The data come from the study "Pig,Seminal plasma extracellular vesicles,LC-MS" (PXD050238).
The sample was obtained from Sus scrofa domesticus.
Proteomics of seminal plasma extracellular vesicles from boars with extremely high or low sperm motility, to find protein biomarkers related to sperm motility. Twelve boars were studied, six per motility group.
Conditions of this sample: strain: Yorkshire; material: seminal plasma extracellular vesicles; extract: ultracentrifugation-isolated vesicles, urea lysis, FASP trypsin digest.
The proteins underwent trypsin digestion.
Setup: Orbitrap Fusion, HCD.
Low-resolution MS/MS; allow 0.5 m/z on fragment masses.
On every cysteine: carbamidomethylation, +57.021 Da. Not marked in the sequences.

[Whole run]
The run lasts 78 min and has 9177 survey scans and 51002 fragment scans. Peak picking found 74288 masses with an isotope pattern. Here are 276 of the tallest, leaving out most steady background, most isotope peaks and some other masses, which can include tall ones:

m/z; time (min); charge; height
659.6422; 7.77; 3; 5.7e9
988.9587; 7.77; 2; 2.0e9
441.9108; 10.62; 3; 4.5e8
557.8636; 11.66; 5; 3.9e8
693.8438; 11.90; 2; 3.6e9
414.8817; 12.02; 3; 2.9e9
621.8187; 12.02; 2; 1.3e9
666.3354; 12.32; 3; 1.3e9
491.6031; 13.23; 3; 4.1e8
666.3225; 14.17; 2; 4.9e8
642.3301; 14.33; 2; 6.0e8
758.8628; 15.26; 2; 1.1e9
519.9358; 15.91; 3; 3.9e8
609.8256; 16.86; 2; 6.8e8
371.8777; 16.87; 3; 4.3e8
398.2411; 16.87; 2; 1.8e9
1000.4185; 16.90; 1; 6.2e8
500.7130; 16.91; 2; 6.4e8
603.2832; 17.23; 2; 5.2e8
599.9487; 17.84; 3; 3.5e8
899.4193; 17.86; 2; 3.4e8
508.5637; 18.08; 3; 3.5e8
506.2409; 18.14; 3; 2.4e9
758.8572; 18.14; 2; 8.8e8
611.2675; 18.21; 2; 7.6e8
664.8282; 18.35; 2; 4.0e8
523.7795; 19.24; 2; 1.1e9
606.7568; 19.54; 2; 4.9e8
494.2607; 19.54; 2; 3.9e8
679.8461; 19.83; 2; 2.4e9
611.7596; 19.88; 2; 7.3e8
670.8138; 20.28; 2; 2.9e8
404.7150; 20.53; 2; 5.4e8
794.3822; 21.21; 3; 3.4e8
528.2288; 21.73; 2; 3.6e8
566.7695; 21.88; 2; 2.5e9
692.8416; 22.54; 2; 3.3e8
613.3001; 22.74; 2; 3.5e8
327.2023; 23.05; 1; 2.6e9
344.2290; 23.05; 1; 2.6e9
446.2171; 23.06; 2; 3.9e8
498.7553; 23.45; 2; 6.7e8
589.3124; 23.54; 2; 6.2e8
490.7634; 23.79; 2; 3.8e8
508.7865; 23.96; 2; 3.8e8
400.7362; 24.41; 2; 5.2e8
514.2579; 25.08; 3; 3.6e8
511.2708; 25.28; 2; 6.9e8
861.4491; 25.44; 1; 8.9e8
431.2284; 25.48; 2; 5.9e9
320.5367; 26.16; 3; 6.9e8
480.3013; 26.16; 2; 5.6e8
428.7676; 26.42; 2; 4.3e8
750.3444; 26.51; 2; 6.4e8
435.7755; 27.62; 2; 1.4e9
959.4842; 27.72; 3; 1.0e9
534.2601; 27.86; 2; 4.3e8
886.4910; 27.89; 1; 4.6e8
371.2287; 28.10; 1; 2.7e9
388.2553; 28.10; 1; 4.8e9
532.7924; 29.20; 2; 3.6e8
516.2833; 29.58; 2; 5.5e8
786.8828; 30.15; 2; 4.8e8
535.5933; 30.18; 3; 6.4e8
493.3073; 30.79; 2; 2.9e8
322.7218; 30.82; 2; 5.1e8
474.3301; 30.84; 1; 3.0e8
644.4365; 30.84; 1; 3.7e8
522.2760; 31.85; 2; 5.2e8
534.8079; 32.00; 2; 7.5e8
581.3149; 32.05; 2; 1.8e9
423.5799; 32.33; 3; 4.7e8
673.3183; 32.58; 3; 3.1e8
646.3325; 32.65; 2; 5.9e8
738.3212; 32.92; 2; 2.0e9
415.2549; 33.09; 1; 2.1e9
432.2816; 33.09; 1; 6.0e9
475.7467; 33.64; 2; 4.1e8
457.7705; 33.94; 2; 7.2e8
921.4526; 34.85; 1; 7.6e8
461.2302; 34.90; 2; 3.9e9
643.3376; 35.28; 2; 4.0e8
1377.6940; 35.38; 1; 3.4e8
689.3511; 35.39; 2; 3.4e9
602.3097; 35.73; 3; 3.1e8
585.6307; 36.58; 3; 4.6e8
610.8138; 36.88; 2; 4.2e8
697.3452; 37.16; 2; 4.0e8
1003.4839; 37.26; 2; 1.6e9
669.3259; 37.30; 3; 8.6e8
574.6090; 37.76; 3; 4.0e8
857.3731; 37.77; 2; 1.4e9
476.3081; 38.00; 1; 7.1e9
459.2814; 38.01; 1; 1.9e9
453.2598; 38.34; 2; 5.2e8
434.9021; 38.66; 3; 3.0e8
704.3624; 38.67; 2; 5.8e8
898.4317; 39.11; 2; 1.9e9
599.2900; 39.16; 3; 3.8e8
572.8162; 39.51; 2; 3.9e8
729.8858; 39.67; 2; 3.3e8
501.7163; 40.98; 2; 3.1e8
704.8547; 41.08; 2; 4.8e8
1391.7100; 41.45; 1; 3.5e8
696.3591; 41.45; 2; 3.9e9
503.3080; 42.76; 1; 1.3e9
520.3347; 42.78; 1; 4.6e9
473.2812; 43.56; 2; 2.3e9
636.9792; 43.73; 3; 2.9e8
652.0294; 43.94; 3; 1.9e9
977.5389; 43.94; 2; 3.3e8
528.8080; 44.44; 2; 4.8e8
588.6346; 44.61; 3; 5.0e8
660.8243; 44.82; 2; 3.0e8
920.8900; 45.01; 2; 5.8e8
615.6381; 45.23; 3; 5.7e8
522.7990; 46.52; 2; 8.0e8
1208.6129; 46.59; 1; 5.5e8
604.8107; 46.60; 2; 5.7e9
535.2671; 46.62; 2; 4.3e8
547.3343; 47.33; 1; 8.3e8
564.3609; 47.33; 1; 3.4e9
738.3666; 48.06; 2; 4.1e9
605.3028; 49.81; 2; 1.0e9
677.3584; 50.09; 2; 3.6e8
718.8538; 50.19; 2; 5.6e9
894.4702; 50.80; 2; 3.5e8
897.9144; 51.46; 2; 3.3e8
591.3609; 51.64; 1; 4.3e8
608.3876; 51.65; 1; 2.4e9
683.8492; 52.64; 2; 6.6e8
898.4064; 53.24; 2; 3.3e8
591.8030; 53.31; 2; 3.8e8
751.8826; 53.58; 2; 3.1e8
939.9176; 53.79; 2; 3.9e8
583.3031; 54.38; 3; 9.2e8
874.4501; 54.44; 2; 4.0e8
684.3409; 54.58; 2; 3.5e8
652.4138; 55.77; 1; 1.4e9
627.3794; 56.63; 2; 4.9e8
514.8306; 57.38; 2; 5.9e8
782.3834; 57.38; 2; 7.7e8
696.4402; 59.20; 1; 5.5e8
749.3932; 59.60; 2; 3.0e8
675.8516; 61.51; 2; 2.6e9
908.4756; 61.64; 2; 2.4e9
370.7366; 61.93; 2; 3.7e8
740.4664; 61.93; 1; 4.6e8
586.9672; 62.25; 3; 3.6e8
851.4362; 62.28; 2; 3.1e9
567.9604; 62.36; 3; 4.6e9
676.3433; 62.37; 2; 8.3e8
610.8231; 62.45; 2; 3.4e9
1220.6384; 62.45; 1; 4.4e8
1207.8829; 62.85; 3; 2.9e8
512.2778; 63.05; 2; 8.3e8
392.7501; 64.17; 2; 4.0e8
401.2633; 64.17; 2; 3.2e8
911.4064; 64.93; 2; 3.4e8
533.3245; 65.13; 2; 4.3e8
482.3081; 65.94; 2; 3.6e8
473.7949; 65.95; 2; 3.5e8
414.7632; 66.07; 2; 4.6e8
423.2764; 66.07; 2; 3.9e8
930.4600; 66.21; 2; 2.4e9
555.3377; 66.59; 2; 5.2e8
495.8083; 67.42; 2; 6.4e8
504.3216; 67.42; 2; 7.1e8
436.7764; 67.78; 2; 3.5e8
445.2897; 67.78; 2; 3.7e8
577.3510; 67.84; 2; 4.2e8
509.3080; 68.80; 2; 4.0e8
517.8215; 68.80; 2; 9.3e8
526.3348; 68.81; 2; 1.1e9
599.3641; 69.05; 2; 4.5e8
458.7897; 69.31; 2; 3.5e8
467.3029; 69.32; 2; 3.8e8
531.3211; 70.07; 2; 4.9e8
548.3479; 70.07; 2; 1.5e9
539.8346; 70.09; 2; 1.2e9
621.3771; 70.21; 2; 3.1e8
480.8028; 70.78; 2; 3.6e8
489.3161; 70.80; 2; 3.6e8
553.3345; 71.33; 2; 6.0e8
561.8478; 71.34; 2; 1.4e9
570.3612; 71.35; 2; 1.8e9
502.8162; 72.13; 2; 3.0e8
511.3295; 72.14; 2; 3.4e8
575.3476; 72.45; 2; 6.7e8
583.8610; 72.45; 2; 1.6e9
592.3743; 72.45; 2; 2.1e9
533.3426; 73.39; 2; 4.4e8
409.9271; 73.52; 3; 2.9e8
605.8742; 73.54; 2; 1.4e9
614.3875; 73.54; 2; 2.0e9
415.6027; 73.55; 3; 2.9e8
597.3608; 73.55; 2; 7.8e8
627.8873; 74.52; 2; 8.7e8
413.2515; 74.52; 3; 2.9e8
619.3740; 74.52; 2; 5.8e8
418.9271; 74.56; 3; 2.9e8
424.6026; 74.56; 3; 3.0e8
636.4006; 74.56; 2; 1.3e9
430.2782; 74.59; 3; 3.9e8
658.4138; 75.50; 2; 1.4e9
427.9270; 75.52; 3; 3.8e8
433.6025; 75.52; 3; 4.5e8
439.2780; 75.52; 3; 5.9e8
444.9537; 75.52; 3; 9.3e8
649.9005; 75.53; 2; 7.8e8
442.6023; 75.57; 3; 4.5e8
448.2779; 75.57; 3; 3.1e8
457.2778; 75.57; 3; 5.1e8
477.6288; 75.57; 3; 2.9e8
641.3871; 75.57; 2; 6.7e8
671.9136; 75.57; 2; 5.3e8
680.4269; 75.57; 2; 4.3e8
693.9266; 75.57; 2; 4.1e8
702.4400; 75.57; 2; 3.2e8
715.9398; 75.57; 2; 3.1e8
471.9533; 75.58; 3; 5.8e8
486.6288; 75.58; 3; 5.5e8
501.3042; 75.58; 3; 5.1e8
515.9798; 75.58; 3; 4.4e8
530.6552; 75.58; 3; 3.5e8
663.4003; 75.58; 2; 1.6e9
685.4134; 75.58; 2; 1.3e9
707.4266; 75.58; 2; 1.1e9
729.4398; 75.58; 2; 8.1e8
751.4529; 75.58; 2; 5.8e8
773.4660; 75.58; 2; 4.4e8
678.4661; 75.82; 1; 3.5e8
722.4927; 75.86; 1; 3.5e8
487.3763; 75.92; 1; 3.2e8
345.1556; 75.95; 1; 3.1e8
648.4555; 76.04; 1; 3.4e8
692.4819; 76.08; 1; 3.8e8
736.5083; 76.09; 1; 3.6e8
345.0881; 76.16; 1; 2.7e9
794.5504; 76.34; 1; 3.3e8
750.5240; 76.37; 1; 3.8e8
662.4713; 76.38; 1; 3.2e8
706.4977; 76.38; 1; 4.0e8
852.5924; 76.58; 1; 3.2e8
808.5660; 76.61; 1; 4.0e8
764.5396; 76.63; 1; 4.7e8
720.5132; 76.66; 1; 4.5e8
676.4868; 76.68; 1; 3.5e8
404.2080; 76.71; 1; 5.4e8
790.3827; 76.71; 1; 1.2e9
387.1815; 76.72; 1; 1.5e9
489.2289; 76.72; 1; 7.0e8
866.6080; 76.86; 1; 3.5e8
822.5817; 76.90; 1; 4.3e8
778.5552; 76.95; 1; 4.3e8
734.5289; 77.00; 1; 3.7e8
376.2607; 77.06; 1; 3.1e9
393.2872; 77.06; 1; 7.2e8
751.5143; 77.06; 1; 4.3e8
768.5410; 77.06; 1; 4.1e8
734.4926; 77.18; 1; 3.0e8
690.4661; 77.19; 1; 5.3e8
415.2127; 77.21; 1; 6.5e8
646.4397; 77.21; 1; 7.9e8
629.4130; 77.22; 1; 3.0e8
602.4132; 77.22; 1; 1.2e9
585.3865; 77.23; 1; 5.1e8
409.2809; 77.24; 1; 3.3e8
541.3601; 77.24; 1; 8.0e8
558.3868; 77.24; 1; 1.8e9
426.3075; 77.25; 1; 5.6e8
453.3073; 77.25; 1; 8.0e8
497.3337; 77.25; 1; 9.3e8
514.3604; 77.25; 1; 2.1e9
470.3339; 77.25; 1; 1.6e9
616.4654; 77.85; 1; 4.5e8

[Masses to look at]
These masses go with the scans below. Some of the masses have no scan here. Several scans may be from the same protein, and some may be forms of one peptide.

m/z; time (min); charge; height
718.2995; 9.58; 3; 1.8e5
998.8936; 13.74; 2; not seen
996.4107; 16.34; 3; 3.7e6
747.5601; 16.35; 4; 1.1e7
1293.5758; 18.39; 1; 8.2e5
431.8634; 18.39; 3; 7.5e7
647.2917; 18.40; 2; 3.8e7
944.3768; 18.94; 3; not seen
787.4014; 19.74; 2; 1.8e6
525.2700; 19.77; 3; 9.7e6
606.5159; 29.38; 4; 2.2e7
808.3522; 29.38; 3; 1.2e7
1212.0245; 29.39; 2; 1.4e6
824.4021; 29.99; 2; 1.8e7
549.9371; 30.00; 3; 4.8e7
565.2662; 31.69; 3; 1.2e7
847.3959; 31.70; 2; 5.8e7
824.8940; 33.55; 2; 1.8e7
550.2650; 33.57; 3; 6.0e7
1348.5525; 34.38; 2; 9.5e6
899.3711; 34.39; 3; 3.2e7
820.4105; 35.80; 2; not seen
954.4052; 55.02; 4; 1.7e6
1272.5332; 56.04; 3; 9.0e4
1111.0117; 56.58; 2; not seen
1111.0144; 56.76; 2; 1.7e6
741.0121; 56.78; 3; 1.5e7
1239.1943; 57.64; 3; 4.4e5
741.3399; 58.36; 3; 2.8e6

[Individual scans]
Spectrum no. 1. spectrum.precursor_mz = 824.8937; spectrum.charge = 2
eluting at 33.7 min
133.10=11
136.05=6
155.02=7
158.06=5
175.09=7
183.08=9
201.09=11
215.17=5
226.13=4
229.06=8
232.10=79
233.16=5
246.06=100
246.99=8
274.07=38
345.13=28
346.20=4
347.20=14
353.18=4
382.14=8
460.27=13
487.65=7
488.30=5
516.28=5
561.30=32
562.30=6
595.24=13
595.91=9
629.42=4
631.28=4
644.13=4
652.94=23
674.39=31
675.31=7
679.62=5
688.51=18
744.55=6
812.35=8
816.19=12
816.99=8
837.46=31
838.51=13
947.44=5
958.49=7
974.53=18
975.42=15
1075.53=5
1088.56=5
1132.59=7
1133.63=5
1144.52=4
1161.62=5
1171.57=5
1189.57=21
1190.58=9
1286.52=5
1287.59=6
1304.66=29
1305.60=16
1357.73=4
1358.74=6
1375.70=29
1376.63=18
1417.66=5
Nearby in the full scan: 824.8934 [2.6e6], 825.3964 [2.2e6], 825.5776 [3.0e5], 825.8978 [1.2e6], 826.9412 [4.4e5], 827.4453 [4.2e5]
Plausible peptides:
- CLAN[Deamidated]GGTHYITLDGR, probability 85%
- other, probability 15%
From: Fc gamma binding protein (FCGBP, A0A8D1ZJ65)
Fragment annotation: 175.09 -> y1; 232.10 -> y2; 347.20 -> y3; 561.30 -> y5; 674.39 -> y6; 837.46 -> y7; 974.53 -> y8; 1075.53 -> y9; 1132.59 -> y10; 1304.66 -> y12; 652.94 -> y12++; 1375.70 -> y13; 688.51 -> y13++; 274.07 -> b2; 345.13 -> b3; 675.31 -> b7; 812.35 -> b8; 975.42 -> b9; 1088.56 -> b10; 1417.66 -> b13; 158.06 -> y1-NH3; 215.17 -> y2-NH3; 1287.59 -> y12-NH3; 1357.73 -> y13-H2O; 1358.74 -> y13-NH3; 958.49 -> b9-NH3; 133.10 -> a1; 246.06 -> a2; 947.44 -> a9; 1161.62 -> a11; 460.27 -> y4 or b4; 595.24 -> y11++ or b11++; 1189.57 -> y11 or b11; 816.19 -> prec-H2O++; 136.05 -> Imm-Y; 562.30 -> y5 M+1; 838.51 -> y7 M+1; 1133.63 -> y10 M+1; 1305.60 -> y12 M+1; 1376.63 -> y13 M+1

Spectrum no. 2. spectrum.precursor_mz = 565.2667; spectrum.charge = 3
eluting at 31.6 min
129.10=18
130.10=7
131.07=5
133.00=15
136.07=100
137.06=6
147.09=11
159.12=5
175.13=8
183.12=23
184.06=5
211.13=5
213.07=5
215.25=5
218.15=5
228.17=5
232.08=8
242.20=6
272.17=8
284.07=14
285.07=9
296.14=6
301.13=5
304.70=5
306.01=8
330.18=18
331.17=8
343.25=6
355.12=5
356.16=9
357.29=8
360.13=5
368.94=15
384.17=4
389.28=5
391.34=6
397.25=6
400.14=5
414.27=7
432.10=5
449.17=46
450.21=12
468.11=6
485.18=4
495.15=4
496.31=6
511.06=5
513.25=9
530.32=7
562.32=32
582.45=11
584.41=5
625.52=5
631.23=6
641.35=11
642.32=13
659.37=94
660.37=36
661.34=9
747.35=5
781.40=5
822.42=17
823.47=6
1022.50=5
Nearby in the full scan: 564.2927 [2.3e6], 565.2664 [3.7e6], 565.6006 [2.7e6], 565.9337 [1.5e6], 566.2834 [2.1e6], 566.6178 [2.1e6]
Plausible peptides:
- LQDGVQACYPIGCGR, probability 99%
From: Fc gamma binding protein (FCGBP, A0A8D1ZJ65)
Fragment annotation: 175.13 -> y1; 232.08 -> y2; 449.17 -> y4; 562.32 -> y5; 659.37 -> y6; 330.18 -> y6++; 822.42 -> y7; 242.20 -> b2; 414.27 -> b4; 513.25 -> b5; 642.32 -> y6-NH3; 397.25 -> b4-NH3; 496.31 -> b5-NH3; 641.35 -> b6 or y6-H2O; 136.07 -> Imm-Y; 450.21 -> y4 M+1; 660.37 -> y6 M+1; 823.47 -> y7 M+1

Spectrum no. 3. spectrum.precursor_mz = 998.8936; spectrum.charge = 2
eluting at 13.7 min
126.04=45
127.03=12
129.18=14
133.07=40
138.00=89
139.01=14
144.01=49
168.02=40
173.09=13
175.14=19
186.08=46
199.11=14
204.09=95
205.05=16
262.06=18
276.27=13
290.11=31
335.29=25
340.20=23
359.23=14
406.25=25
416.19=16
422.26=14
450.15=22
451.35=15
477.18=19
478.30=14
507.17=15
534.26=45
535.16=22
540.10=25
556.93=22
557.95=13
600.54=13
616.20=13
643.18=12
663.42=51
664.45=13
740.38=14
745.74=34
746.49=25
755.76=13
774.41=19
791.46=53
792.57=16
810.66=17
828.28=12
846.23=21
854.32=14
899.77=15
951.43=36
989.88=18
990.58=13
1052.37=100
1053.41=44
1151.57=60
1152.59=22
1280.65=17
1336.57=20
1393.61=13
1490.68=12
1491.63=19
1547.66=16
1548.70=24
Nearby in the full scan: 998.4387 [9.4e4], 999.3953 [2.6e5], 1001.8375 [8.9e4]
Plausible peptides:
- CECGPGGQVTCQEGAACR, probability 99%
From: Fc gamma binding protein (FCGBP, A0A8D1ZJ65)
Fragment annotation: 175.14 -> y1; 335.29 -> y2; 406.25 -> y3; 477.18 -> y4; 534.26 -> y5; 663.42 -> y6; 791.46 -> y7; 951.43 -> y8; 1052.37 -> y9; 1151.57 -> y10; 1336.57 -> y12; 1393.61 -> y13; 1490.68 -> y14; 745.74 -> y14++; 1547.66 -> y15; 854.32 -> y16++; 290.11 -> b2; 450.15 -> b3; 507.17 -> b4; 846.23 -> b8; 643.18 -> b6-H2O; 828.28 -> b8-H2O; 133.07 -> a1; 262.06 -> a2; 422.26 -> a3; 774.41 -> y7-NH3 or y15++; 989.88 -> prec-H2O++; 664.45 -> y6 M+1; 792.57 -> y7 M+1; 1053.41 -> y9 M+1; 1152.59 -> y10 M+1

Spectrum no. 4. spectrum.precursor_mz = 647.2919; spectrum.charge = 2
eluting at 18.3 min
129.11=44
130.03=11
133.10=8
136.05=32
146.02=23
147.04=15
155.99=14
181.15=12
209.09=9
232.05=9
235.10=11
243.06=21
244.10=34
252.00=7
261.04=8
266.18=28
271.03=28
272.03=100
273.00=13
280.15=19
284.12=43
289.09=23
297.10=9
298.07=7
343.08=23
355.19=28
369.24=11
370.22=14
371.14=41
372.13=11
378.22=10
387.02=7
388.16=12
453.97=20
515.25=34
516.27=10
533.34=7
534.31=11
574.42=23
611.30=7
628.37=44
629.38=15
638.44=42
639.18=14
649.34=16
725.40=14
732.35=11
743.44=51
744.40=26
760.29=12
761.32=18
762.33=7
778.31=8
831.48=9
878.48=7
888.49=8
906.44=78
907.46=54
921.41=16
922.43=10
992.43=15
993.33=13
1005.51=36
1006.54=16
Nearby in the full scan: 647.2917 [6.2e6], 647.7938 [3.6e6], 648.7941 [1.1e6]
Plausible peptides:
- QCVYDLCAHK, probability 99%
From: Fc gamma binding protein (FCGBP, A0A8D1ZJ65)
Fragment annotation: 284.12 -> y2; 355.19 -> y3; 515.25 -> y4; 628.37 -> y5; 743.44 -> y6; 906.44 -> y7; 453.97 -> y7++; 1005.51 -> y8; 289.09 -> b2; 388.16 -> b3; 129.11 -> y1-H2O; 266.18 -> y2-H2O; 611.30 -> y5-NH3; 725.40 -> y6-H2O; 271.03 -> b2-H2O; 272.03 -> b2-NH3; 370.22 -> b3-H2O; 371.14 -> b3-NH3; 533.34 -> b4-H2O; 534.31 -> b4-NH3; 649.34 -> b5-NH3; 761.32 -> b6-H2O; 921.41 -> b7-H2O; 992.43 -> b8-H2O; 261.04 -> a2; 574.42 -> b9++ or y9-H2O++; 638.44 -> prec-H2O++; 136.05 -> Imm-Y; 372.13 -> b3-NH3 M+1; 516.27 -> y4 M+1; 629.38 -> y5 M+1; 744.40 -> y6 M+1; 907.46 -> y7 M+1; 922.43 -> b7-H2O M+1; 1006.54 -> y8 M+1

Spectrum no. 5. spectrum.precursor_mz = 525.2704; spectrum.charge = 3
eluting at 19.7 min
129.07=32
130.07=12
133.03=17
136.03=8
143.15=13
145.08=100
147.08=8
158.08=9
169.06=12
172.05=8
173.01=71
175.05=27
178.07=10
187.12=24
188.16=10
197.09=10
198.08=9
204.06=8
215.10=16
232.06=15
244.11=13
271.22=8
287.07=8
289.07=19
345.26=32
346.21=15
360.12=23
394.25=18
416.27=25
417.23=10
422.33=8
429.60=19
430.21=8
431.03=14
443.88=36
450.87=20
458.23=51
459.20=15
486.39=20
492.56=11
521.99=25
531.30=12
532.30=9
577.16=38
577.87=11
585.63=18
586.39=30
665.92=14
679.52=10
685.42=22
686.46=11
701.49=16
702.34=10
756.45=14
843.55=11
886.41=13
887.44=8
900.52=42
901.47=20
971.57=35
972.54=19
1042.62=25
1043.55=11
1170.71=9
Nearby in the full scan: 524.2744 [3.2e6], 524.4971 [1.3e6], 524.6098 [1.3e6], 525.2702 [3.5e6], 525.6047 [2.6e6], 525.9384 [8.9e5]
Plausible peptides:
- TAACQAAGSAVKPWR, probability 99%
From: Fc gamma binding protein (FCGBP, A0A8D1ZJ65)
Fragment annotation: 175.05 -> y1; 458.23 -> y3; 586.39 -> y4; 685.42 -> y5; 756.45 -> y6; 843.55 -> y7; 422.33 -> y7++; 900.52 -> y8; 450.87 -> y8++; 971.57 -> y9; 486.39 -> y9++; 1042.62 -> y10; 521.99 -> y10++; 1170.71 -> y11; 665.92 -> y12++; 701.49 -> y13++; 173.01 -> b2; 244.11 -> b3; 158.08 -> y1-NH3; 172.05 -> y2-H2O++; 145.08 -> a2; 459.20 -> y3 M+1; 686.46 -> y5 M+1; 901.47 -> y8 M+1; 972.54 -> y9 M+1; 1043.55 -> y10 M+1

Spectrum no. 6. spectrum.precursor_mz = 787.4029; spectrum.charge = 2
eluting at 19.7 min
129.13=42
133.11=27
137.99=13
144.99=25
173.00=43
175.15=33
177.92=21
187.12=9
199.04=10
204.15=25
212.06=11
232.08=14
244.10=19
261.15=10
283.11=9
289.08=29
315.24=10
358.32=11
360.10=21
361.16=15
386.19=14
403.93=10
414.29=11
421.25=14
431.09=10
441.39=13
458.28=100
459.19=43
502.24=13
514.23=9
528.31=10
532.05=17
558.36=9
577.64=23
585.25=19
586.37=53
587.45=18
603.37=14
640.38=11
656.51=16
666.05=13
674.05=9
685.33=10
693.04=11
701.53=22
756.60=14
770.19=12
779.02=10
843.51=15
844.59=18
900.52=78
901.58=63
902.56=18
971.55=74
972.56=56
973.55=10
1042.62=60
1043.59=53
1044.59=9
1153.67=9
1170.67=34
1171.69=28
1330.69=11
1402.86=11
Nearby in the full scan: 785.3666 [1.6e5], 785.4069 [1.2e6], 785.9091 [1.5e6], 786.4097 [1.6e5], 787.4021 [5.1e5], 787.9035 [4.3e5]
Same neutral mass as scan 5, in a different charge state and at about the same time. Shared peaks include that scan's y6, y7, y8, y9, y10, y11, y12++ and y13++.
Plausible peptides:
- TAACQAAGSAVKPWR, probability 99%
From: Fc gamma binding protein (FCGBP, A0A8D1ZJ65)
Fragment annotation: 175.15 -> y1; 458.28 -> y3; 586.37 -> y4; 685.33 -> y5; 756.60 -> y6; 843.51 -> y7; 900.52 -> y8; 971.55 -> y9; 1042.62 -> y10; 1170.67 -> y11; 1330.69 -> y12; 666.05 -> y12++; 701.53 -> y13++; 173.00 -> b2; 244.10 -> b3; 603.37 -> b6; 1153.67 -> y11-NH3; 386.19 -> b4-H2O; 514.23 -> b5-H2O; 585.25 -> b6-H2O; 587.45 -> y4 M+1; 972.56 -> y9 M+1; 1171.69 -> y11 M+1

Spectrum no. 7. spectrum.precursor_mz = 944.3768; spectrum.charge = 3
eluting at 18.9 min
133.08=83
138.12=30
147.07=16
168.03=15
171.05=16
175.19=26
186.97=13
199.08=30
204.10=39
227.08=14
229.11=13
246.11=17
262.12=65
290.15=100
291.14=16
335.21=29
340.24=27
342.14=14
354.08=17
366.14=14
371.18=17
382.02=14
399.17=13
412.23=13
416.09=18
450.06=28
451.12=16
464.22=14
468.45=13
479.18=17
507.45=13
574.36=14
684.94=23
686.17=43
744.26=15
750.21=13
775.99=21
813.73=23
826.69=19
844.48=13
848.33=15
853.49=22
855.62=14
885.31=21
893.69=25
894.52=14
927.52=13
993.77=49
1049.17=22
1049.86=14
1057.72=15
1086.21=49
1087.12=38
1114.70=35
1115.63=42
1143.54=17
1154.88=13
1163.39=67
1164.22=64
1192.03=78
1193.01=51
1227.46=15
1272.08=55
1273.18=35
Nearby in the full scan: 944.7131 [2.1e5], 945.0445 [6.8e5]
Compared with scan 3, this peptide measures about 834.34 Da heavier. Recurring here: that scan's b2, b3, y1 and y2. Moved by the same mass, divided by the ion's charge: that scan's y14++ to 1163.39 (y20++ here).
Plausible peptides:
- CECGPGGQVTCQEGAACRPYEECR, probability 99%
From: Fc gamma binding protein (FCGBP, A0A8D1ZJ65)
Fragment annotation: 175.19 -> y1; 335.21 -> y2; 464.22 -> y3; 853.49 -> y6; 684.94 -> y11++; 813.73 -> y13++; 893.69 -> y14++; 993.77 -> y16++; 1057.72 -> y17++; 1086.21 -> y18++; 1114.70 -> y19++; 1163.39 -> y20++; 775.99 -> y20+++; 848.33 -> y22+++; 290.15 -> b2; 450.06 -> b3; 133.08 -> a1; 262.12 -> a2; 479.18 -> a4

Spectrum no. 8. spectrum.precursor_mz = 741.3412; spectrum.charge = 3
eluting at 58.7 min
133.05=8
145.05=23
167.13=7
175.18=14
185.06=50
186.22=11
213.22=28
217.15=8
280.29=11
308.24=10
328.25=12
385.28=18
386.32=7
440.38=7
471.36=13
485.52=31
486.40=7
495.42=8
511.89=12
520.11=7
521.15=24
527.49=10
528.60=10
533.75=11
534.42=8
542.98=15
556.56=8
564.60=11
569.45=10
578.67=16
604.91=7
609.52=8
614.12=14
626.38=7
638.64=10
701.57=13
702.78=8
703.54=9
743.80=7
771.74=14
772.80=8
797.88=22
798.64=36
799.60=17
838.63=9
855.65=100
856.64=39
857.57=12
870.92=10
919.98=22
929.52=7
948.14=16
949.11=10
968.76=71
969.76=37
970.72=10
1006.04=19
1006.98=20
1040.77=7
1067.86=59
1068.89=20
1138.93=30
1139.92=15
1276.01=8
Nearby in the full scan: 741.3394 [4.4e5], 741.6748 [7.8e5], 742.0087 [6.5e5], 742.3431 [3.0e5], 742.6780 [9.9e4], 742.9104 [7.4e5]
Plausible peptides:
- DPN[Deamidated]GPFSACHAVLGPSEYFR, probability 90%
From: Fc gamma binding protein (FCGBP, A0A8D1ZJ65)
Fragment annotation: 175.18 -> y1; 485.52 -> y3; 701.57 -> y5; 798.64 -> y6; 855.65 -> y7; 968.76 -> y8; 1067.86 -> y9; 1138.93 -> y10; 1276.01 -> y11; 638.64 -> y11++; 948.14 -> y17++; 213.22 -> b2; 328.25 -> b3; 385.28 -> b4; 542.98 -> b10++; 578.67 -> b11++; 838.63 -> y7-NH3; 929.52 -> b9-H2O; 486.40 -> y3 M+1; 799.60 -> y6 M+1; 856.64 -> y7 M+1; 969.76 -> y8 M+1; 1068.89 -> y9 M+1; 1139.92 -> y10 M+1

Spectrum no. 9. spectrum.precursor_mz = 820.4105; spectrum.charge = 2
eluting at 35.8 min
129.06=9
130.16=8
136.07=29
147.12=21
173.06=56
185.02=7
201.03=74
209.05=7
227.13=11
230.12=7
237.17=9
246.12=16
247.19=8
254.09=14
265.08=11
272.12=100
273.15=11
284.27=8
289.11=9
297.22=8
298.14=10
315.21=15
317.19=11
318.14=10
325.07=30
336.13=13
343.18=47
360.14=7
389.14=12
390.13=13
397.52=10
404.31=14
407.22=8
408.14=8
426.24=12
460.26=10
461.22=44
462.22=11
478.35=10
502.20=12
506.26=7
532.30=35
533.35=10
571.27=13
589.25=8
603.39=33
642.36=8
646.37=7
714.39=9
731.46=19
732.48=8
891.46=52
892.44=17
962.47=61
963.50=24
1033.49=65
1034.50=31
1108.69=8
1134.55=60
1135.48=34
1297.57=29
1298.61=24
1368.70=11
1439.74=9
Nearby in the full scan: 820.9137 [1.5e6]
Plausible peptides:
- SLAAYTAACQAAGSAVK, probability 99%
From: Fc gamma binding protein (FCGBP, A0A8D1ZJ65)
Fragment annotation: 147.12 -> y1; 246.12 -> y2; 317.19 -> y3; 404.31 -> y4; 461.22 -> y5; 532.30 -> y6; 603.39 -> y7; 731.46 -> y8; 891.46 -> y9; 962.47 -> y10; 1033.49 -> y11; 1134.55 -> y12; 1297.57 -> y13; 1368.70 -> y14; 1439.74 -> y15; 201.03 -> b2; 272.12 -> b3; 343.18 -> b4; 506.26 -> b5; 1108.69 -> b11; 129.06 -> y1-H2O; 714.39 -> y8-NH3; 254.09 -> b3-H2O; 589.25 -> b6-H2O; 173.06 -> a2; 315.21 -> a4; 478.35 -> a5; 136.07 -> Imm-Y; 462.22 -> y5 M+1; 533.35 -> y6 M+1; 732.48 -> y8 M+1; 892.44 -> y9 M+1; 963.50 -> y10 M+1; 1034.50 -> y11 M+1; 1135.48 -> y12 M+1; 1298.61 -> y13 M+1

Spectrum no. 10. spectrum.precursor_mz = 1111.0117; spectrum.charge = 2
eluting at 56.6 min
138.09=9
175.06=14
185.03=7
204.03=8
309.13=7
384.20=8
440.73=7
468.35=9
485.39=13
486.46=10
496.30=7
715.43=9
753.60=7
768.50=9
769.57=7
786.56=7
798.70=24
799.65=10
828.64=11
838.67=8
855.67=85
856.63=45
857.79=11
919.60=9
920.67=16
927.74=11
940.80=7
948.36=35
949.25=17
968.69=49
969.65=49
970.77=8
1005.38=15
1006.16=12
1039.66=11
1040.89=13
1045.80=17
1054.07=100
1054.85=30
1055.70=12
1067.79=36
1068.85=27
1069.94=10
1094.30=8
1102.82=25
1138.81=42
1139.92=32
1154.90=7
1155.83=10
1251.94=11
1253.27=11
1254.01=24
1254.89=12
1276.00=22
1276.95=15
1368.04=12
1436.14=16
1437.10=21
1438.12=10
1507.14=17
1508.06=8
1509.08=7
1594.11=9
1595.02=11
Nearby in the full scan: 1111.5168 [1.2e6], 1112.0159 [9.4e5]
Against scan 8, this peptide measures about 0.99 Da lighter. The peaks in common include that scan's y3, y6, y7, y8, y9, y10, y11 and y17++.
Plausible peptides:
- DPNGPFSACHAVLGPSEYFR, probability 99%
From: Fc gamma binding protein (FCGBP, A0A8D1ZJ65)
Fragment annotation: 485.39 -> y3; 798.70 -> y6; 855.67 -> y7; 968.69 -> y8; 1067.79 -> y9; 1138.81 -> y10; 1276.00 -> y11; 1436.14 -> y12; 1507.14 -> y13; 1594.11 -> y14; 919.60 -> y16++; 948.36 -> y17++; 1005.38 -> y18++; 384.20 -> b4; 715.43 -> b7; 786.56 -> b8; 1154.90 -> b11; 1254.01 -> b12; 468.35 -> y3-NH3; 838.67 -> y7-NH3; 309.13 -> b3-H2O; 768.50 -> b8-H2O; 799.65 -> y6 M+1; 856.63 -> y7 M+1; 1068.85 -> y9 M+1; 1139.92 -> y10 M+1; 1254.89 -> b12 M+1; 1276.95 -> y11 M+1; 1508.06 -> y13 M+1; 1595.02 -> y14 M+1

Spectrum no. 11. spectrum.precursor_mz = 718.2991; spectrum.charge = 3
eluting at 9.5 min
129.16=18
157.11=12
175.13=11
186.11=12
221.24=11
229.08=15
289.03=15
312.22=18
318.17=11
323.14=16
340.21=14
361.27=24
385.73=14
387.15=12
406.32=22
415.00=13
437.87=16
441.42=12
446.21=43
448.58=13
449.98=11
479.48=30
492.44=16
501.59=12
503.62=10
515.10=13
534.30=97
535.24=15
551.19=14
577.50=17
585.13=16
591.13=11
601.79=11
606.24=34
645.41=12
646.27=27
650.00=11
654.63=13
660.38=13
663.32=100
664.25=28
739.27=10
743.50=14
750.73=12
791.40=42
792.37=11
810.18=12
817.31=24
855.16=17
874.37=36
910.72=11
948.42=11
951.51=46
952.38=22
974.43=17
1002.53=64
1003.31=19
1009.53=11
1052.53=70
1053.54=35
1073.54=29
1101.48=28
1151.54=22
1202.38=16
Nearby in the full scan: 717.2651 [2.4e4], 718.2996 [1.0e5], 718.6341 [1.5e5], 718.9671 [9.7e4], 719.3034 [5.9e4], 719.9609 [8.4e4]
Relative to scan 3, the neutral mass is about 156.10 Da heavier. Recurring here: that scan's y1, y3, y5, y7, y8, y9 and y10. Shifted by that mass: that scan's b2 to 446.21 (b3 here), b3 to 606.24 (b4 here), b8 to 1002.53 (b9 here).
Plausible peptides:
- RCECGPGGQVTCQEGAACR, probability 99%
From: Fc gamma binding protein (FCGBP, A0A8D1ZJ65)
Fragment annotation: 175.13 -> y1; 406.32 -> y3; 534.30 -> y5; 791.40 -> y7; 951.51 -> y8; 1052.53 -> y9; 1151.54 -> y10; 446.21 -> b3; 606.24 -> b4; 817.31 -> b7; 437.87 -> b8++; 1002.53 -> b9; 1101.48 -> b10; 551.19 -> b10++; 601.79 -> b11++; 157.11 -> y1-H2O; 318.17 -> y2-NH3; 129.16 -> a1; 646.27 -> b5-NH3 or y6-NH3; 663.32 -> y6 or b5; 874.37 -> b8 or b16++; 535.24 -> y5 M+1; 792.37 -> y7 M+1; 952.38 -> y8 M+1; 1053.54 -> y9 M+1

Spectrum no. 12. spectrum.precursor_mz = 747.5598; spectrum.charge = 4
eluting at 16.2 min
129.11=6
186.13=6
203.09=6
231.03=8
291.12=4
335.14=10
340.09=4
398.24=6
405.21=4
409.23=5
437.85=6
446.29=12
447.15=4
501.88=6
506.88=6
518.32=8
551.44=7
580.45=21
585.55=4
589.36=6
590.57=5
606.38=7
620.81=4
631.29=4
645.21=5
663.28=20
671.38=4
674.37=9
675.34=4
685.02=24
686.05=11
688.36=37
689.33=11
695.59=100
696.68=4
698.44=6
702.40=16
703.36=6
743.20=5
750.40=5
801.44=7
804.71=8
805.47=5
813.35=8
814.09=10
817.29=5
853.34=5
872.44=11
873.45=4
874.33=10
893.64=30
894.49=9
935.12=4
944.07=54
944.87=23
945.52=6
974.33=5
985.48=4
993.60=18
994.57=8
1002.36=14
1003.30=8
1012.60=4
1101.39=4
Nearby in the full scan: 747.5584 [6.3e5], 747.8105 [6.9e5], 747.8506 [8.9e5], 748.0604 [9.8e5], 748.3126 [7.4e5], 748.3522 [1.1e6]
Compared with scan 7, the neutral mass is about 156.10 Da heavier. The peaks in common include scan 7's y2, y6, y11++, y13++, y14++ and y16++.
Plausible peptides:
- RCECGPGGQVTCQEGAACRPYEECR, probability 99%
From: Fc gamma binding protein (FCGBP, A0A8D1ZJ65)
Fragment annotation: 335.14 -> y2; 853.34 -> y6; 620.81 -> y9++; 685.02 -> y11++; 813.35 -> y13++; 893.64 -> y14++; 944.07 -> y15++; 993.60 -> y16++; 663.28 -> b5; 817.29 -> b7; 409.23 -> b7++; 874.33 -> b8; 1002.36 -> b9; 501.88 -> b9++; 1101.39 -> b10; 645.21 -> b5-H2O; 129.11 -> a1; 446.29 -> b3 or y3-H2O; 1003.30 -> b9 M+1

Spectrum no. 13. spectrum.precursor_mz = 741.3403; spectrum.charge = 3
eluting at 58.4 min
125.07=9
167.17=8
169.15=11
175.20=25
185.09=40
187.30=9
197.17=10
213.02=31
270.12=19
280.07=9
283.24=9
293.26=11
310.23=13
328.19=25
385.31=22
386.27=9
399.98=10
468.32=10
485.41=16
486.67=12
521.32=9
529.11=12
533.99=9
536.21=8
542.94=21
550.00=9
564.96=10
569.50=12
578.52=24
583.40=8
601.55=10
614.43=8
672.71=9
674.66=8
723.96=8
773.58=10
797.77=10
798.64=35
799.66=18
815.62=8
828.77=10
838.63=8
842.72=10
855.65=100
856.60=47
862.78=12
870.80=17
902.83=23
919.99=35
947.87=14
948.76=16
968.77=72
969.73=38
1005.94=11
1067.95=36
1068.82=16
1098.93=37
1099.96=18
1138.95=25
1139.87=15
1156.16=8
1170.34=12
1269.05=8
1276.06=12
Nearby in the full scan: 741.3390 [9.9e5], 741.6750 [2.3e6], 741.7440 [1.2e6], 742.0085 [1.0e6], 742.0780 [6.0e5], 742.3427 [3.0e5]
Same precursor as scan 8 and at about the same time. Shared peaks include that scan's b11++, y1, y3, y6, y7, y8, y9 and y10.
Plausible peptides:
- DPN[Deamidated]GPFSACHAVLGPSEYFR, probability 98%
From: Fc gamma binding protein (FCGBP, A0A8D1ZJ65)
Fragment annotation: 175.20 -> y1; 485.41 -> y3; 614.43 -> y4; 798.64 -> y6; 399.98 -> y6++; 855.65 -> y7; 968.77 -> y8; 1067.95 -> y9; 1138.95 -> y10; 797.77 -> y14++; 1005.94 -> y18++; 213.02 -> b2; 328.19 -> b3; 385.31 -> b4; 542.94 -> b10++; 578.52 -> b11++; 468.32 -> y3-NH3; 838.63 -> y7-NH3; 310.23 -> b3-H2O; 533.99 -> b10-H2O++; 185.09 -> a2; 799.66 -> y6 M+1; 856.60 -> y7 M+1; 969.73 -> y8 M+1; 1068.82 -> y9 M+1; 1139.87 -> y10 M+1

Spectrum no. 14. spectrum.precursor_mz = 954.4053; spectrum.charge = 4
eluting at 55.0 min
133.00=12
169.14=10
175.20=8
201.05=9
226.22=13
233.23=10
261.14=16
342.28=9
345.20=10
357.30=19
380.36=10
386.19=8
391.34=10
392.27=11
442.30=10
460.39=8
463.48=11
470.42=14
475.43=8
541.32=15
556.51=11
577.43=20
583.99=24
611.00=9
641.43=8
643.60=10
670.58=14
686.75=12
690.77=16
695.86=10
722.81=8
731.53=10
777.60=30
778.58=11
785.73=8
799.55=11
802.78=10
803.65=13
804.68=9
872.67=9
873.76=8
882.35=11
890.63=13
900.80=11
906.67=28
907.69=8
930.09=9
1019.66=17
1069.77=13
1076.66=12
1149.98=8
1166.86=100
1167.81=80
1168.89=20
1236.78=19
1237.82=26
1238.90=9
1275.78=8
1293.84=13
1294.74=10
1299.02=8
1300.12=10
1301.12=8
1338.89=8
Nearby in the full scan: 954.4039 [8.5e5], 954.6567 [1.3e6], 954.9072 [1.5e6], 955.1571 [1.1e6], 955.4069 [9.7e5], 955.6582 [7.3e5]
Plausible peptides:
- VPGSSQSCSEGCGPAGCPVCLAEETAPYESLNACGR, probability 99%
From: Fc gamma binding protein (FCGBP, A0A8D1ZJ65)
Fragment annotation: 175.20 -> y1; 392.27 -> y3; 463.48 -> y4; 577.43 -> y5; 690.77 -> y6; 777.60 -> y7; 906.67 -> y8; 1069.77 -> y9; 1166.86 -> y10; 583.99 -> y10++; 1237.82 -> y11; 1338.89 -> y12; 556.51 -> b6; 643.60 -> b7; 803.65 -> b8; 890.63 -> b9; 1019.66 -> b10; 1076.66 -> b11; 1236.78 -> b12; 1293.84 -> b13; 872.67 -> b9-H2O; 1275.78 -> b13-H2O; 778.58 -> y7 M+1; 804.68 -> b8 M+1; 907.69 -> y8 M+1; 1167.81 -> y10 M+1; 1238.90 -> y11 M+1; 1294.74 -> b13 M+1

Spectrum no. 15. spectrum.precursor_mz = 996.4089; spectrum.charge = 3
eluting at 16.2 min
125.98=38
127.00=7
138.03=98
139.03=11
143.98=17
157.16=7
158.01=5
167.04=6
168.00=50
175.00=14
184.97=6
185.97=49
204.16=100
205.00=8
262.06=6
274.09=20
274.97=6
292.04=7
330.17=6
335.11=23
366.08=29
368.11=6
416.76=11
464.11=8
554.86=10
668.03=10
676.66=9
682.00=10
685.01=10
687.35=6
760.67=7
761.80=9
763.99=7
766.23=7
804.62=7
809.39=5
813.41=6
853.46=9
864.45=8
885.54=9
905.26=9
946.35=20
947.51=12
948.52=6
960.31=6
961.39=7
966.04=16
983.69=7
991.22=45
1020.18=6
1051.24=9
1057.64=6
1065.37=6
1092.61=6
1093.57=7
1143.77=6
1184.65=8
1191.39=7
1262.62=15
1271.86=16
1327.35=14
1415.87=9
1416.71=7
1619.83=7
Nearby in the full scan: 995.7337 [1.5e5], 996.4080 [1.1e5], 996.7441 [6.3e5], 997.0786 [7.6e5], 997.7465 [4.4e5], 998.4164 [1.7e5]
The same neutral mass as scan 12, in a different charge state and at about the same time. Shared peaks include scan 12's y2, y6, y11++ and y13++.
Plausible peptides:
- RCECGPGGQVTCQEGAACRPYEECR, probability 90%
From: Fc gamma binding protein (FCGBP, A0A8D1ZJ65)
Fragment annotation: 175.00 -> y1; 335.11 -> y2; 168.00 -> y2++; 464.11 -> y3; 853.46 -> y6; 685.01 -> y11++; 813.41 -> y13++; 1057.64 -> y17++; 1191.39 -> y21++; 1271.86 -> y22++; 1415.87 -> y24++; 682.00 -> b12++; 1619.83 -> b14; 157.16 -> y1-H2O; 1262.62 -> b22++ or y22-H2O++; 1327.35 -> b23++ or y23-H2O++

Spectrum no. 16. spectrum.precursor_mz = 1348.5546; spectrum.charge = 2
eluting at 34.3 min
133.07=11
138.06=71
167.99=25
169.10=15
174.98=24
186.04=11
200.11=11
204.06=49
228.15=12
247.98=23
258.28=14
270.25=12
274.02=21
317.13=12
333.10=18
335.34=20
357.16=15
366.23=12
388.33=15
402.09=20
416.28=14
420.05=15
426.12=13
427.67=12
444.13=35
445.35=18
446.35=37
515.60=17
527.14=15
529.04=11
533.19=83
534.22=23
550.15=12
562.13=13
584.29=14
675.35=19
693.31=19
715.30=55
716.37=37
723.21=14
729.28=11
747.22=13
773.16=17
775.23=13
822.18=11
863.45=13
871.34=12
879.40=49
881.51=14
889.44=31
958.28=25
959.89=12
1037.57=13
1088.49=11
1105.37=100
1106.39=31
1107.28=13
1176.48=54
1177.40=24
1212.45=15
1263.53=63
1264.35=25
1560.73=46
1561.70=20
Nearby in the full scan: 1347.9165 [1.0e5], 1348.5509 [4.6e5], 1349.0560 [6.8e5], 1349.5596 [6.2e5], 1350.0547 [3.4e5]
Plausible peptides:
- LCGDSCPVSCPSLSAPEGCEPTCR, probability 99%
From: Fc gamma binding protein (FCGBP, A0A8D1ZJ65)
Fragment annotation: 174.98 -> y1; 335.34 -> y2; 822.18 -> y6; 879.40 -> y7; 1105.37 -> y9; 1176.48 -> y10; 1263.53 -> y11; 1560.73 -> y14; 274.02 -> b2; 446.35 -> b4; 693.31 -> b6; 889.44 -> b8; 317.13 -> y2-H2O; 1088.49 -> y9-NH3; 675.35 -> b6-H2O; 871.34 -> b8-H2O; 958.28 -> b9-H2O; 533.19 -> y4 or b5; 1106.39 -> y9 M+1; 1177.40 -> y10 M+1; 1264.35 -> y11 M+1; 1561.70 -> y14 M+1

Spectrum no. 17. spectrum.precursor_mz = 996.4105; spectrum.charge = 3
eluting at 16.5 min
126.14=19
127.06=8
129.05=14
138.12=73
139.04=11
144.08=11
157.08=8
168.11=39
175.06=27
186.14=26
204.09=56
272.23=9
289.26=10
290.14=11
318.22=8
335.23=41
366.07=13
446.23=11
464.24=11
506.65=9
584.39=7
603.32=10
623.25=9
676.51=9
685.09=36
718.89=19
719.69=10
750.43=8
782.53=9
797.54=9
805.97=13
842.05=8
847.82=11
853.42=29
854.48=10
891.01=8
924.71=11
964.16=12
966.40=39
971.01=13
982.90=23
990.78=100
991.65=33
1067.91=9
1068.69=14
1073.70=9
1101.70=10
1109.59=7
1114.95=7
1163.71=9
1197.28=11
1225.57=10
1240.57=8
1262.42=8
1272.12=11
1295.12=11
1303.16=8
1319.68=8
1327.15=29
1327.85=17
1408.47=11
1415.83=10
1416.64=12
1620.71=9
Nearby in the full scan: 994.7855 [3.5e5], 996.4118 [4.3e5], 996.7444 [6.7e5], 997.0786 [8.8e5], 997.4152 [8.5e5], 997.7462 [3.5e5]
Same neutral mass as scan 12, in a different charge state and at about the same time. Shared peaks include that scan's b10, y2, y6 and y11++.
Plausible peptides:
- RCECGPGGQVTCQEGAACRPYEECR, probability 90%
From: Fc gamma binding protein (FCGBP, A0A8D1ZJ65)
Fragment annotation: 175.06 -> y1; 335.23 -> y2; 168.11 -> y2++; 464.24 -> y3; 853.42 -> y6; 1240.57 -> y9; 685.09 -> y11++; 1114.95 -> y19++; 446.23 -> b3; 1101.70 -> b10; 1067.91 -> b19++; 157.08 -> y1-H2O; 318.22 -> y2-NH3; 129.05 -> a1; 289.26 -> a2; 1327.15 -> b23++ or y23-H2O++; 990.78 -> prec-H2O+++; 854.48 -> y6 M+1

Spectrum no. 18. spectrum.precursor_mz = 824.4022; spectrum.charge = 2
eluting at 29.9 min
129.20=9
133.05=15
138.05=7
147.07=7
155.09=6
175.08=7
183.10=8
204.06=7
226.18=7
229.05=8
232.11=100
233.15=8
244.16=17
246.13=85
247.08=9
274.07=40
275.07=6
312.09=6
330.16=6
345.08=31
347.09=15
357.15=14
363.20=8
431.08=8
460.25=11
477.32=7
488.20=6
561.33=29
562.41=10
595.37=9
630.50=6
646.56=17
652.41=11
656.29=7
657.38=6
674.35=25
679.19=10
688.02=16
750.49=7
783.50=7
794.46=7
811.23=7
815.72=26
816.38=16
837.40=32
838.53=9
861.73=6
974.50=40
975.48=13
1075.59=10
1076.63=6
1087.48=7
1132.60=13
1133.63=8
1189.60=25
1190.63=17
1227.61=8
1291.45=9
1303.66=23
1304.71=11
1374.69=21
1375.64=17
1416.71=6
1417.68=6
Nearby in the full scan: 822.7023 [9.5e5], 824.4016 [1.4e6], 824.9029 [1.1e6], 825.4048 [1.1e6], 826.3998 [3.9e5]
Relative to scan 1, the neutral mass is about 0.98 Da lighter. Recurring here: scan 1's y3, y5, y6, y7, y8, y9, y10 and y13++.
Plausible peptides:
- CLANGGTHYITLDGR, probability 99%
From: Fc gamma binding protein (FCGBP, A0A8D1ZJ65)
Fragment annotation: 175.08 -> y1; 232.11 -> y2; 347.09 -> y3; 460.25 -> y4; 561.33 -> y5; 674.35 -> y6; 837.40 -> y7; 974.50 -> y8; 1075.59 -> y9; 1132.60 -> y10; 1189.60 -> y11; 595.37 -> y11++; 1303.66 -> y12; 652.41 -> y12++; 1374.69 -> y13; 688.02 -> y13++; 274.07 -> b2; 345.08 -> b3; 811.23 -> b8; 1087.48 -> b10; 1416.71 -> b13; 330.16 -> y3-NH3; 794.46 -> b8-NH3; 133.05 -> a1; 246.13 -> a2; 431.08 -> a4; 488.20 -> a5; 815.72 -> prec-H2O++; 816.38 -> prec-NH3++; 562.41 -> y5 M+1; 838.53 -> y7 M+1; 975.48 -> y8 M+1; 1076.63 -> y9 M+1; 1133.63 -> y10 M+1; 1190.63 -> y11 M+1; 1304.71 -> y12 M+1; 1375.64 -> y13 M+1; 1417.68 -> b13 M+1

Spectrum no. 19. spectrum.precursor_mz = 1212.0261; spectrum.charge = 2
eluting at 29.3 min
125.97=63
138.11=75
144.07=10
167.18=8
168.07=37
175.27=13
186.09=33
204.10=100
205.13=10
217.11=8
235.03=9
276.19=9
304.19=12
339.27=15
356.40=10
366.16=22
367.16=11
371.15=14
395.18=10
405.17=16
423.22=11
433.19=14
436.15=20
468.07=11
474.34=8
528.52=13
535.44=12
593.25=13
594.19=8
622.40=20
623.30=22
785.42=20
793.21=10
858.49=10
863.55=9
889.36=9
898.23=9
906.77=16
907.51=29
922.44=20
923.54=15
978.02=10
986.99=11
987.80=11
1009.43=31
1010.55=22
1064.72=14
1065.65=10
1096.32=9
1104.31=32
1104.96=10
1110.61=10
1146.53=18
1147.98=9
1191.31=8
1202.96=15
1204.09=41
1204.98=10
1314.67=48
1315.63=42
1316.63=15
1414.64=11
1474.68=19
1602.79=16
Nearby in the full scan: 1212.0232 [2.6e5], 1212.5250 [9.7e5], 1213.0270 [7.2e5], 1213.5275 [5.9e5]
Plausible peptides:
- TDSFCPLQCPAHSHYSVCTR, probability 99%
From: Fc gamma binding protein (FCGBP, A0A8D1ZJ65)
Fragment annotation: 175.27 -> y1; 436.15 -> y3; 535.44 -> y4; 622.40 -> y5; 785.42 -> y6; 922.44 -> y7; 1009.43 -> y8; 1146.53 -> y9; 1314.67 -> y11; 1474.68 -> y12; 1602.79 -> y13; 858.49 -> y14++; 986.99 -> y16++; 1104.31 -> y18++; 217.11 -> b2; 304.19 -> b3; 1414.64 -> b12; 433.19 -> b4-H2O; 593.25 -> b5-H2O; 423.22 -> a4; 276.19 -> y2 or a3; 1202.96 -> prec-H2O++; 923.54 -> y7 M+1; 1010.55 -> y8 M+1; 1315.63 -> y11 M+1

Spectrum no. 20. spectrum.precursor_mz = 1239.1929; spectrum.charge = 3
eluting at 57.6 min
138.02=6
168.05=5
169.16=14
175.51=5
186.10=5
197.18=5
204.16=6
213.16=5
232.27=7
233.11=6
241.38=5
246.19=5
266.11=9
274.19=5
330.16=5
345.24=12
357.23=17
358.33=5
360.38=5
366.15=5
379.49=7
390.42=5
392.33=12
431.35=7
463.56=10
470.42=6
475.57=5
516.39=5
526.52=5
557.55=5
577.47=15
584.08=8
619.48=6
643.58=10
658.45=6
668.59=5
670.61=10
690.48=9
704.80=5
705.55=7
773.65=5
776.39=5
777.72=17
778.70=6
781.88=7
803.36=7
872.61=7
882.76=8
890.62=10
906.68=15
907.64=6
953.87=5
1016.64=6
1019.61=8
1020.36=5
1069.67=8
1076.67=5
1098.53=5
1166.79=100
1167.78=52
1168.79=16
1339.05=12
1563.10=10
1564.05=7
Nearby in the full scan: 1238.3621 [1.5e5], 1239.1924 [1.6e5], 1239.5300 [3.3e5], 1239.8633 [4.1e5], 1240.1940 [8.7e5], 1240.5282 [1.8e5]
Relative to scan 14, this peptide measures about 99.04 Da lighter. The peaks in common include scan 14's y5, y6, y7, y8, y9, y10, y10++ and y12.
Plausible peptides:
- PGSSQSCSEGCGPAGCPVCLAEETAPYESLNACGR, probability 90%
From: Fc gamma binding protein (FCGBP, A0A8D1ZJ65)
Fragment annotation: 175.51 -> y1; 392.33 -> y3; 463.56 -> y4; 577.47 -> y5; 690.48 -> y6; 777.72 -> y7; 906.68 -> y8; 1069.67 -> y9; 1166.79 -> y10; 584.08 -> y10++; 619.48 -> y11++; 1339.05 -> y12; 773.65 -> b8-H2O; 778.70 -> y7 M+1; 907.64 -> y8 M+1; 1167.78 -> y10 M+1

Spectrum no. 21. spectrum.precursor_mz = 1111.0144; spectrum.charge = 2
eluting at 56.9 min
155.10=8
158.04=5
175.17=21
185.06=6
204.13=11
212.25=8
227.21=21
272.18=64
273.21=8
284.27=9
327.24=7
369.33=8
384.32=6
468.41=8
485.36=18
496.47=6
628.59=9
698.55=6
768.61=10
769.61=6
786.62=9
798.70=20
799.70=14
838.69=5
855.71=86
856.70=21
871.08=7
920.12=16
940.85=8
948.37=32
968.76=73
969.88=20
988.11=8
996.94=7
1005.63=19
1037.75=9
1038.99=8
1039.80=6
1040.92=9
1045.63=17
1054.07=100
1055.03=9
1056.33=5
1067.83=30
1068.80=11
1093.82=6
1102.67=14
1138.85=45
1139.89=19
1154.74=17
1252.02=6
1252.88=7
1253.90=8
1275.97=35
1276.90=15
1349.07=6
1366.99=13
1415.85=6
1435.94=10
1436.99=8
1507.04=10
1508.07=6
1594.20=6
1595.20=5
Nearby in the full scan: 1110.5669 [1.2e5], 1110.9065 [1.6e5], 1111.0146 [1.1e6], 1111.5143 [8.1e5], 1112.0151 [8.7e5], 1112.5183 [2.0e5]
Same precursor as scan 10 and at about the same time. Recurring here: scan 10's y8, y9, y10, y11, y12, y13, y14 and y17++.
Plausible peptides:
- DPNGPFSACHAVLGPSEYFR, probability 99%
From: Fc gamma binding protein (FCGBP, A0A8D1ZJ65)
Fragment annotation: 175.17 -> y1; 485.36 -> y3; 798.70 -> y6; 855.71 -> y7; 968.76 -> y8; 1067.83 -> y9; 1138.85 -> y10; 1275.97 -> y11; 1435.94 -> y12; 1507.04 -> y13; 1594.20 -> y14; 871.08 -> y15++; 948.37 -> y17++; 327.24 -> b3; 384.32 -> b4; 628.59 -> b6; 786.62 -> b8; 1154.74 -> b11; 1253.90 -> b12; 1366.99 -> b13; 468.41 -> y3-NH3; 838.69 -> y7-NH3; 698.55 -> b7-NH3; 768.61 -> b8-H2O; 856.70 -> y7 M+1; 969.88 -> y8 M+1; 1068.80 -> y9 M+1; 1139.89 -> y10 M+1; 1276.90 -> y11 M+1; 1436.99 -> y12 M+1; 1508.07 -> y13 M+1; 1595.20 -> y14 M+1

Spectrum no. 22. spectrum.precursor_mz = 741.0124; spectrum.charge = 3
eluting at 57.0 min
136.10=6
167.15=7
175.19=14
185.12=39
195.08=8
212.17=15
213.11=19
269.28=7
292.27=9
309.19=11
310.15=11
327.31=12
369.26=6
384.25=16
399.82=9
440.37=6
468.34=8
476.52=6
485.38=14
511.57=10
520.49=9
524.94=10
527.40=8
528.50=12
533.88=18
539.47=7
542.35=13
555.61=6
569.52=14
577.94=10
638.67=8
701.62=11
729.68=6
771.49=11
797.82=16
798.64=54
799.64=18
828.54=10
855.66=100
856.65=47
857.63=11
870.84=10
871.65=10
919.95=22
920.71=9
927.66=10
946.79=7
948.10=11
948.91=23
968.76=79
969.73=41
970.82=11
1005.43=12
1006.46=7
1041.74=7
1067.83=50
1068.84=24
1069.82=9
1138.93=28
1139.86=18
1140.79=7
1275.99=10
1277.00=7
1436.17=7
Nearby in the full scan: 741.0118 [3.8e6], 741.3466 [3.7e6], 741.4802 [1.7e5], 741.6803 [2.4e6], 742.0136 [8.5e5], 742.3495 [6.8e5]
Same neutral mass as scan 21, in a different charge state and at about the same time. Shared peaks include scan 21's y3, y6, y7, y8, y9, y10, y11 and y17++.
Plausible peptides:
- DPNGPFSACHAVLGPSEYFR, probability 99%
From: Fc gamma binding protein (FCGBP, A0A8D1ZJ65)
Fragment annotation: 175.19 -> y1; 485.38 -> y3; 701.62 -> y5; 798.64 -> y6; 399.82 -> y6++; 855.66 -> y7; 968.76 -> y8; 1067.83 -> y9; 1138.93 -> y10; 1275.99 -> y11; 638.67 -> y11++; 797.82 -> y14++; 948.10 -> y17++; 1005.43 -> y18++; 213.11 -> b2; 327.31 -> b3; 384.25 -> b4; 946.79 -> b9; 542.35 -> b10++; 577.94 -> b11++; 468.34 -> y3-NH3; 309.19 -> b3-H2O; 185.12 -> a2; 136.10 -> Imm-Y; 799.64 -> y6 M+1; 856.65 -> y7 M+1; 969.73 -> y8 M+1; 1068.84 -> y9 M+1; 1139.86 -> y10 M+1; 1277.00 -> y11 M+1

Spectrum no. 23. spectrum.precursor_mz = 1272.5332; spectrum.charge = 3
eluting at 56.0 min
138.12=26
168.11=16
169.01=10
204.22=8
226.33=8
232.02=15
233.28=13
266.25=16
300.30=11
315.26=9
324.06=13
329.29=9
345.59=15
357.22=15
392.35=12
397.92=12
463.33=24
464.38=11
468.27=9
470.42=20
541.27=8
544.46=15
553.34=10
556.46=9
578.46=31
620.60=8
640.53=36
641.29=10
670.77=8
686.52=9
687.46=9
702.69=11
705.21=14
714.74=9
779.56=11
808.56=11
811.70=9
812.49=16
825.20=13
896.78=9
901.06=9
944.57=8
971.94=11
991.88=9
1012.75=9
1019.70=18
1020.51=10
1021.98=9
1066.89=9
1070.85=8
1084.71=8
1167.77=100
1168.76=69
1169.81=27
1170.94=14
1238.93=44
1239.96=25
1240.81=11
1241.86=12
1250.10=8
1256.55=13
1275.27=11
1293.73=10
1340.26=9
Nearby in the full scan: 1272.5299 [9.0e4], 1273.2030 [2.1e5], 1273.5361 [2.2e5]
Compared with scan 14, this peptide measures about 0.99 Da heavier. Shared peaks include scan 14's b6, b10, b13, y3 and y4.
Plausible peptides:
- VPGSSQSCSEGCGPAGCPVCLAEETAPYESLN[Deamidated]ACGR, probability 85%
- other, probability 15%
From: Fc gamma binding protein (FCGBP, A0A8D1ZJ65)
Fragment annotation: 392.35 -> y3; 463.33 -> y4; 578.46 -> y5; 1070.85 -> y9; 1167.77 -> y10; 1238.93 -> y11; 670.77 -> y12++; 556.46 -> b6; 1019.70 -> b10; 1293.73 -> b13; 226.33 -> a3; 1020.51 -> b10 M+1; 1168.76 -> y10 M+1; 1239.96 -> y11 M+1

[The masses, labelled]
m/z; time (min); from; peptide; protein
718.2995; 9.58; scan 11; RCECGPGGQVTCQEGAACR; FCGBP
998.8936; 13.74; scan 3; CECGPGGQVTCQEGAACR; FCGBP
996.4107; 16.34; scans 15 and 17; RCECGPGGQVTCQEGAACRPYEECR; FCGBP
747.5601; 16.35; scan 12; RCECGPGGQVTCQEGAACRPYEECR; FCGBP
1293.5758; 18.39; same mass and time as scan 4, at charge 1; QCVYDLCAHK; FCGBP
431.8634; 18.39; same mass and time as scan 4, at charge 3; QCVYDLCAHK; FCGBP
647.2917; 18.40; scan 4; QCVYDLCAHK; FCGBP
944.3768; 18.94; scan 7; CECGPGGQVTCQEGAACRPYEECR; FCGBP
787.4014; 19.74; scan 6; TAACQAAGSAVKPWR; FCGBP
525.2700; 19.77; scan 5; TAACQAAGSAVKPWR; FCGBP
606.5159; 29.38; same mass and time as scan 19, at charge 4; TDSFCPLQCPAHSHYSVCTR; FCGBP
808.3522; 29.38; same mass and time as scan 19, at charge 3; TDSFCPLQCPAHSHYSVCTR; FCGBP
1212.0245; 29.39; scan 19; TDSFCPLQCPAHSHYSVCTR; FCGBP
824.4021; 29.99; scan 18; CLANGGTHYITLDGR; FCGBP
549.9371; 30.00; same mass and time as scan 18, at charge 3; CLANGGTHYITLDGR; FCGBP
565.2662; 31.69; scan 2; LQDGVQACYPIGCGR; FCGBP
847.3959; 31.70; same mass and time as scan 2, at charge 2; LQDGVQACYPIGCGR; FCGBP
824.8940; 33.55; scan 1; CLAN[Deamidated]GGTHYITLDGR; FCGBP
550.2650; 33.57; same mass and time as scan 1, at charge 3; CLAN[Deamidated]GGTHYITLDGR; FCGBP
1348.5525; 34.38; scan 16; LCGDSCPVSCPSLSAPEGCEPTCR; FCGBP
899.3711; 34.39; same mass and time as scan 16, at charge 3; LCGDSCPVSCPSLSAPEGCEPTCR; FCGBP
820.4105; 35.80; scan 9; SLAAYTAACQAAGSAVK; FCGBP
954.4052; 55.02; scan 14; VPGSSQSCSEGCGPAGCPVCLAEETAPYESLNACGR; FCGBP
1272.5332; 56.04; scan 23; VPGSSQSCSEGCGPAGCPVCLAEETAPYESLN[Deamidated]ACGR; FCGBP
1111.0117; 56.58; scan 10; DPNGPFSACHAVLGPSEYFR; FCGBP
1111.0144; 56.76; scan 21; DPNGPFSACHAVLGPSEYFR; FCGBP
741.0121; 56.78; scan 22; DPNGPFSACHAVLGPSEYFR; FCGBP
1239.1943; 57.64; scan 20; PGSSQSCSEGCGPAGCPVCLAEETAPYESLNACGR; FCGBP
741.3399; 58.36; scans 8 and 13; DPN[Deamidated]GPFSACHAVLGPSEYFR; FCGBP

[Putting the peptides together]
- Scans 1, 2, 3, 4, 5, 6, 7, 8, 9, 10, 11, 12, 13, 14, 15, 16, 17, 18, 19, 20, 21, 22 and 23: 14 peptides of Fc gamma binding protein (FCGBP, A0A8D1ZJ65). These scans cover residues 1901-1924, 1970-2024, 2171-2206, 2209-2238 and 2247-2286 of its 2559 residues.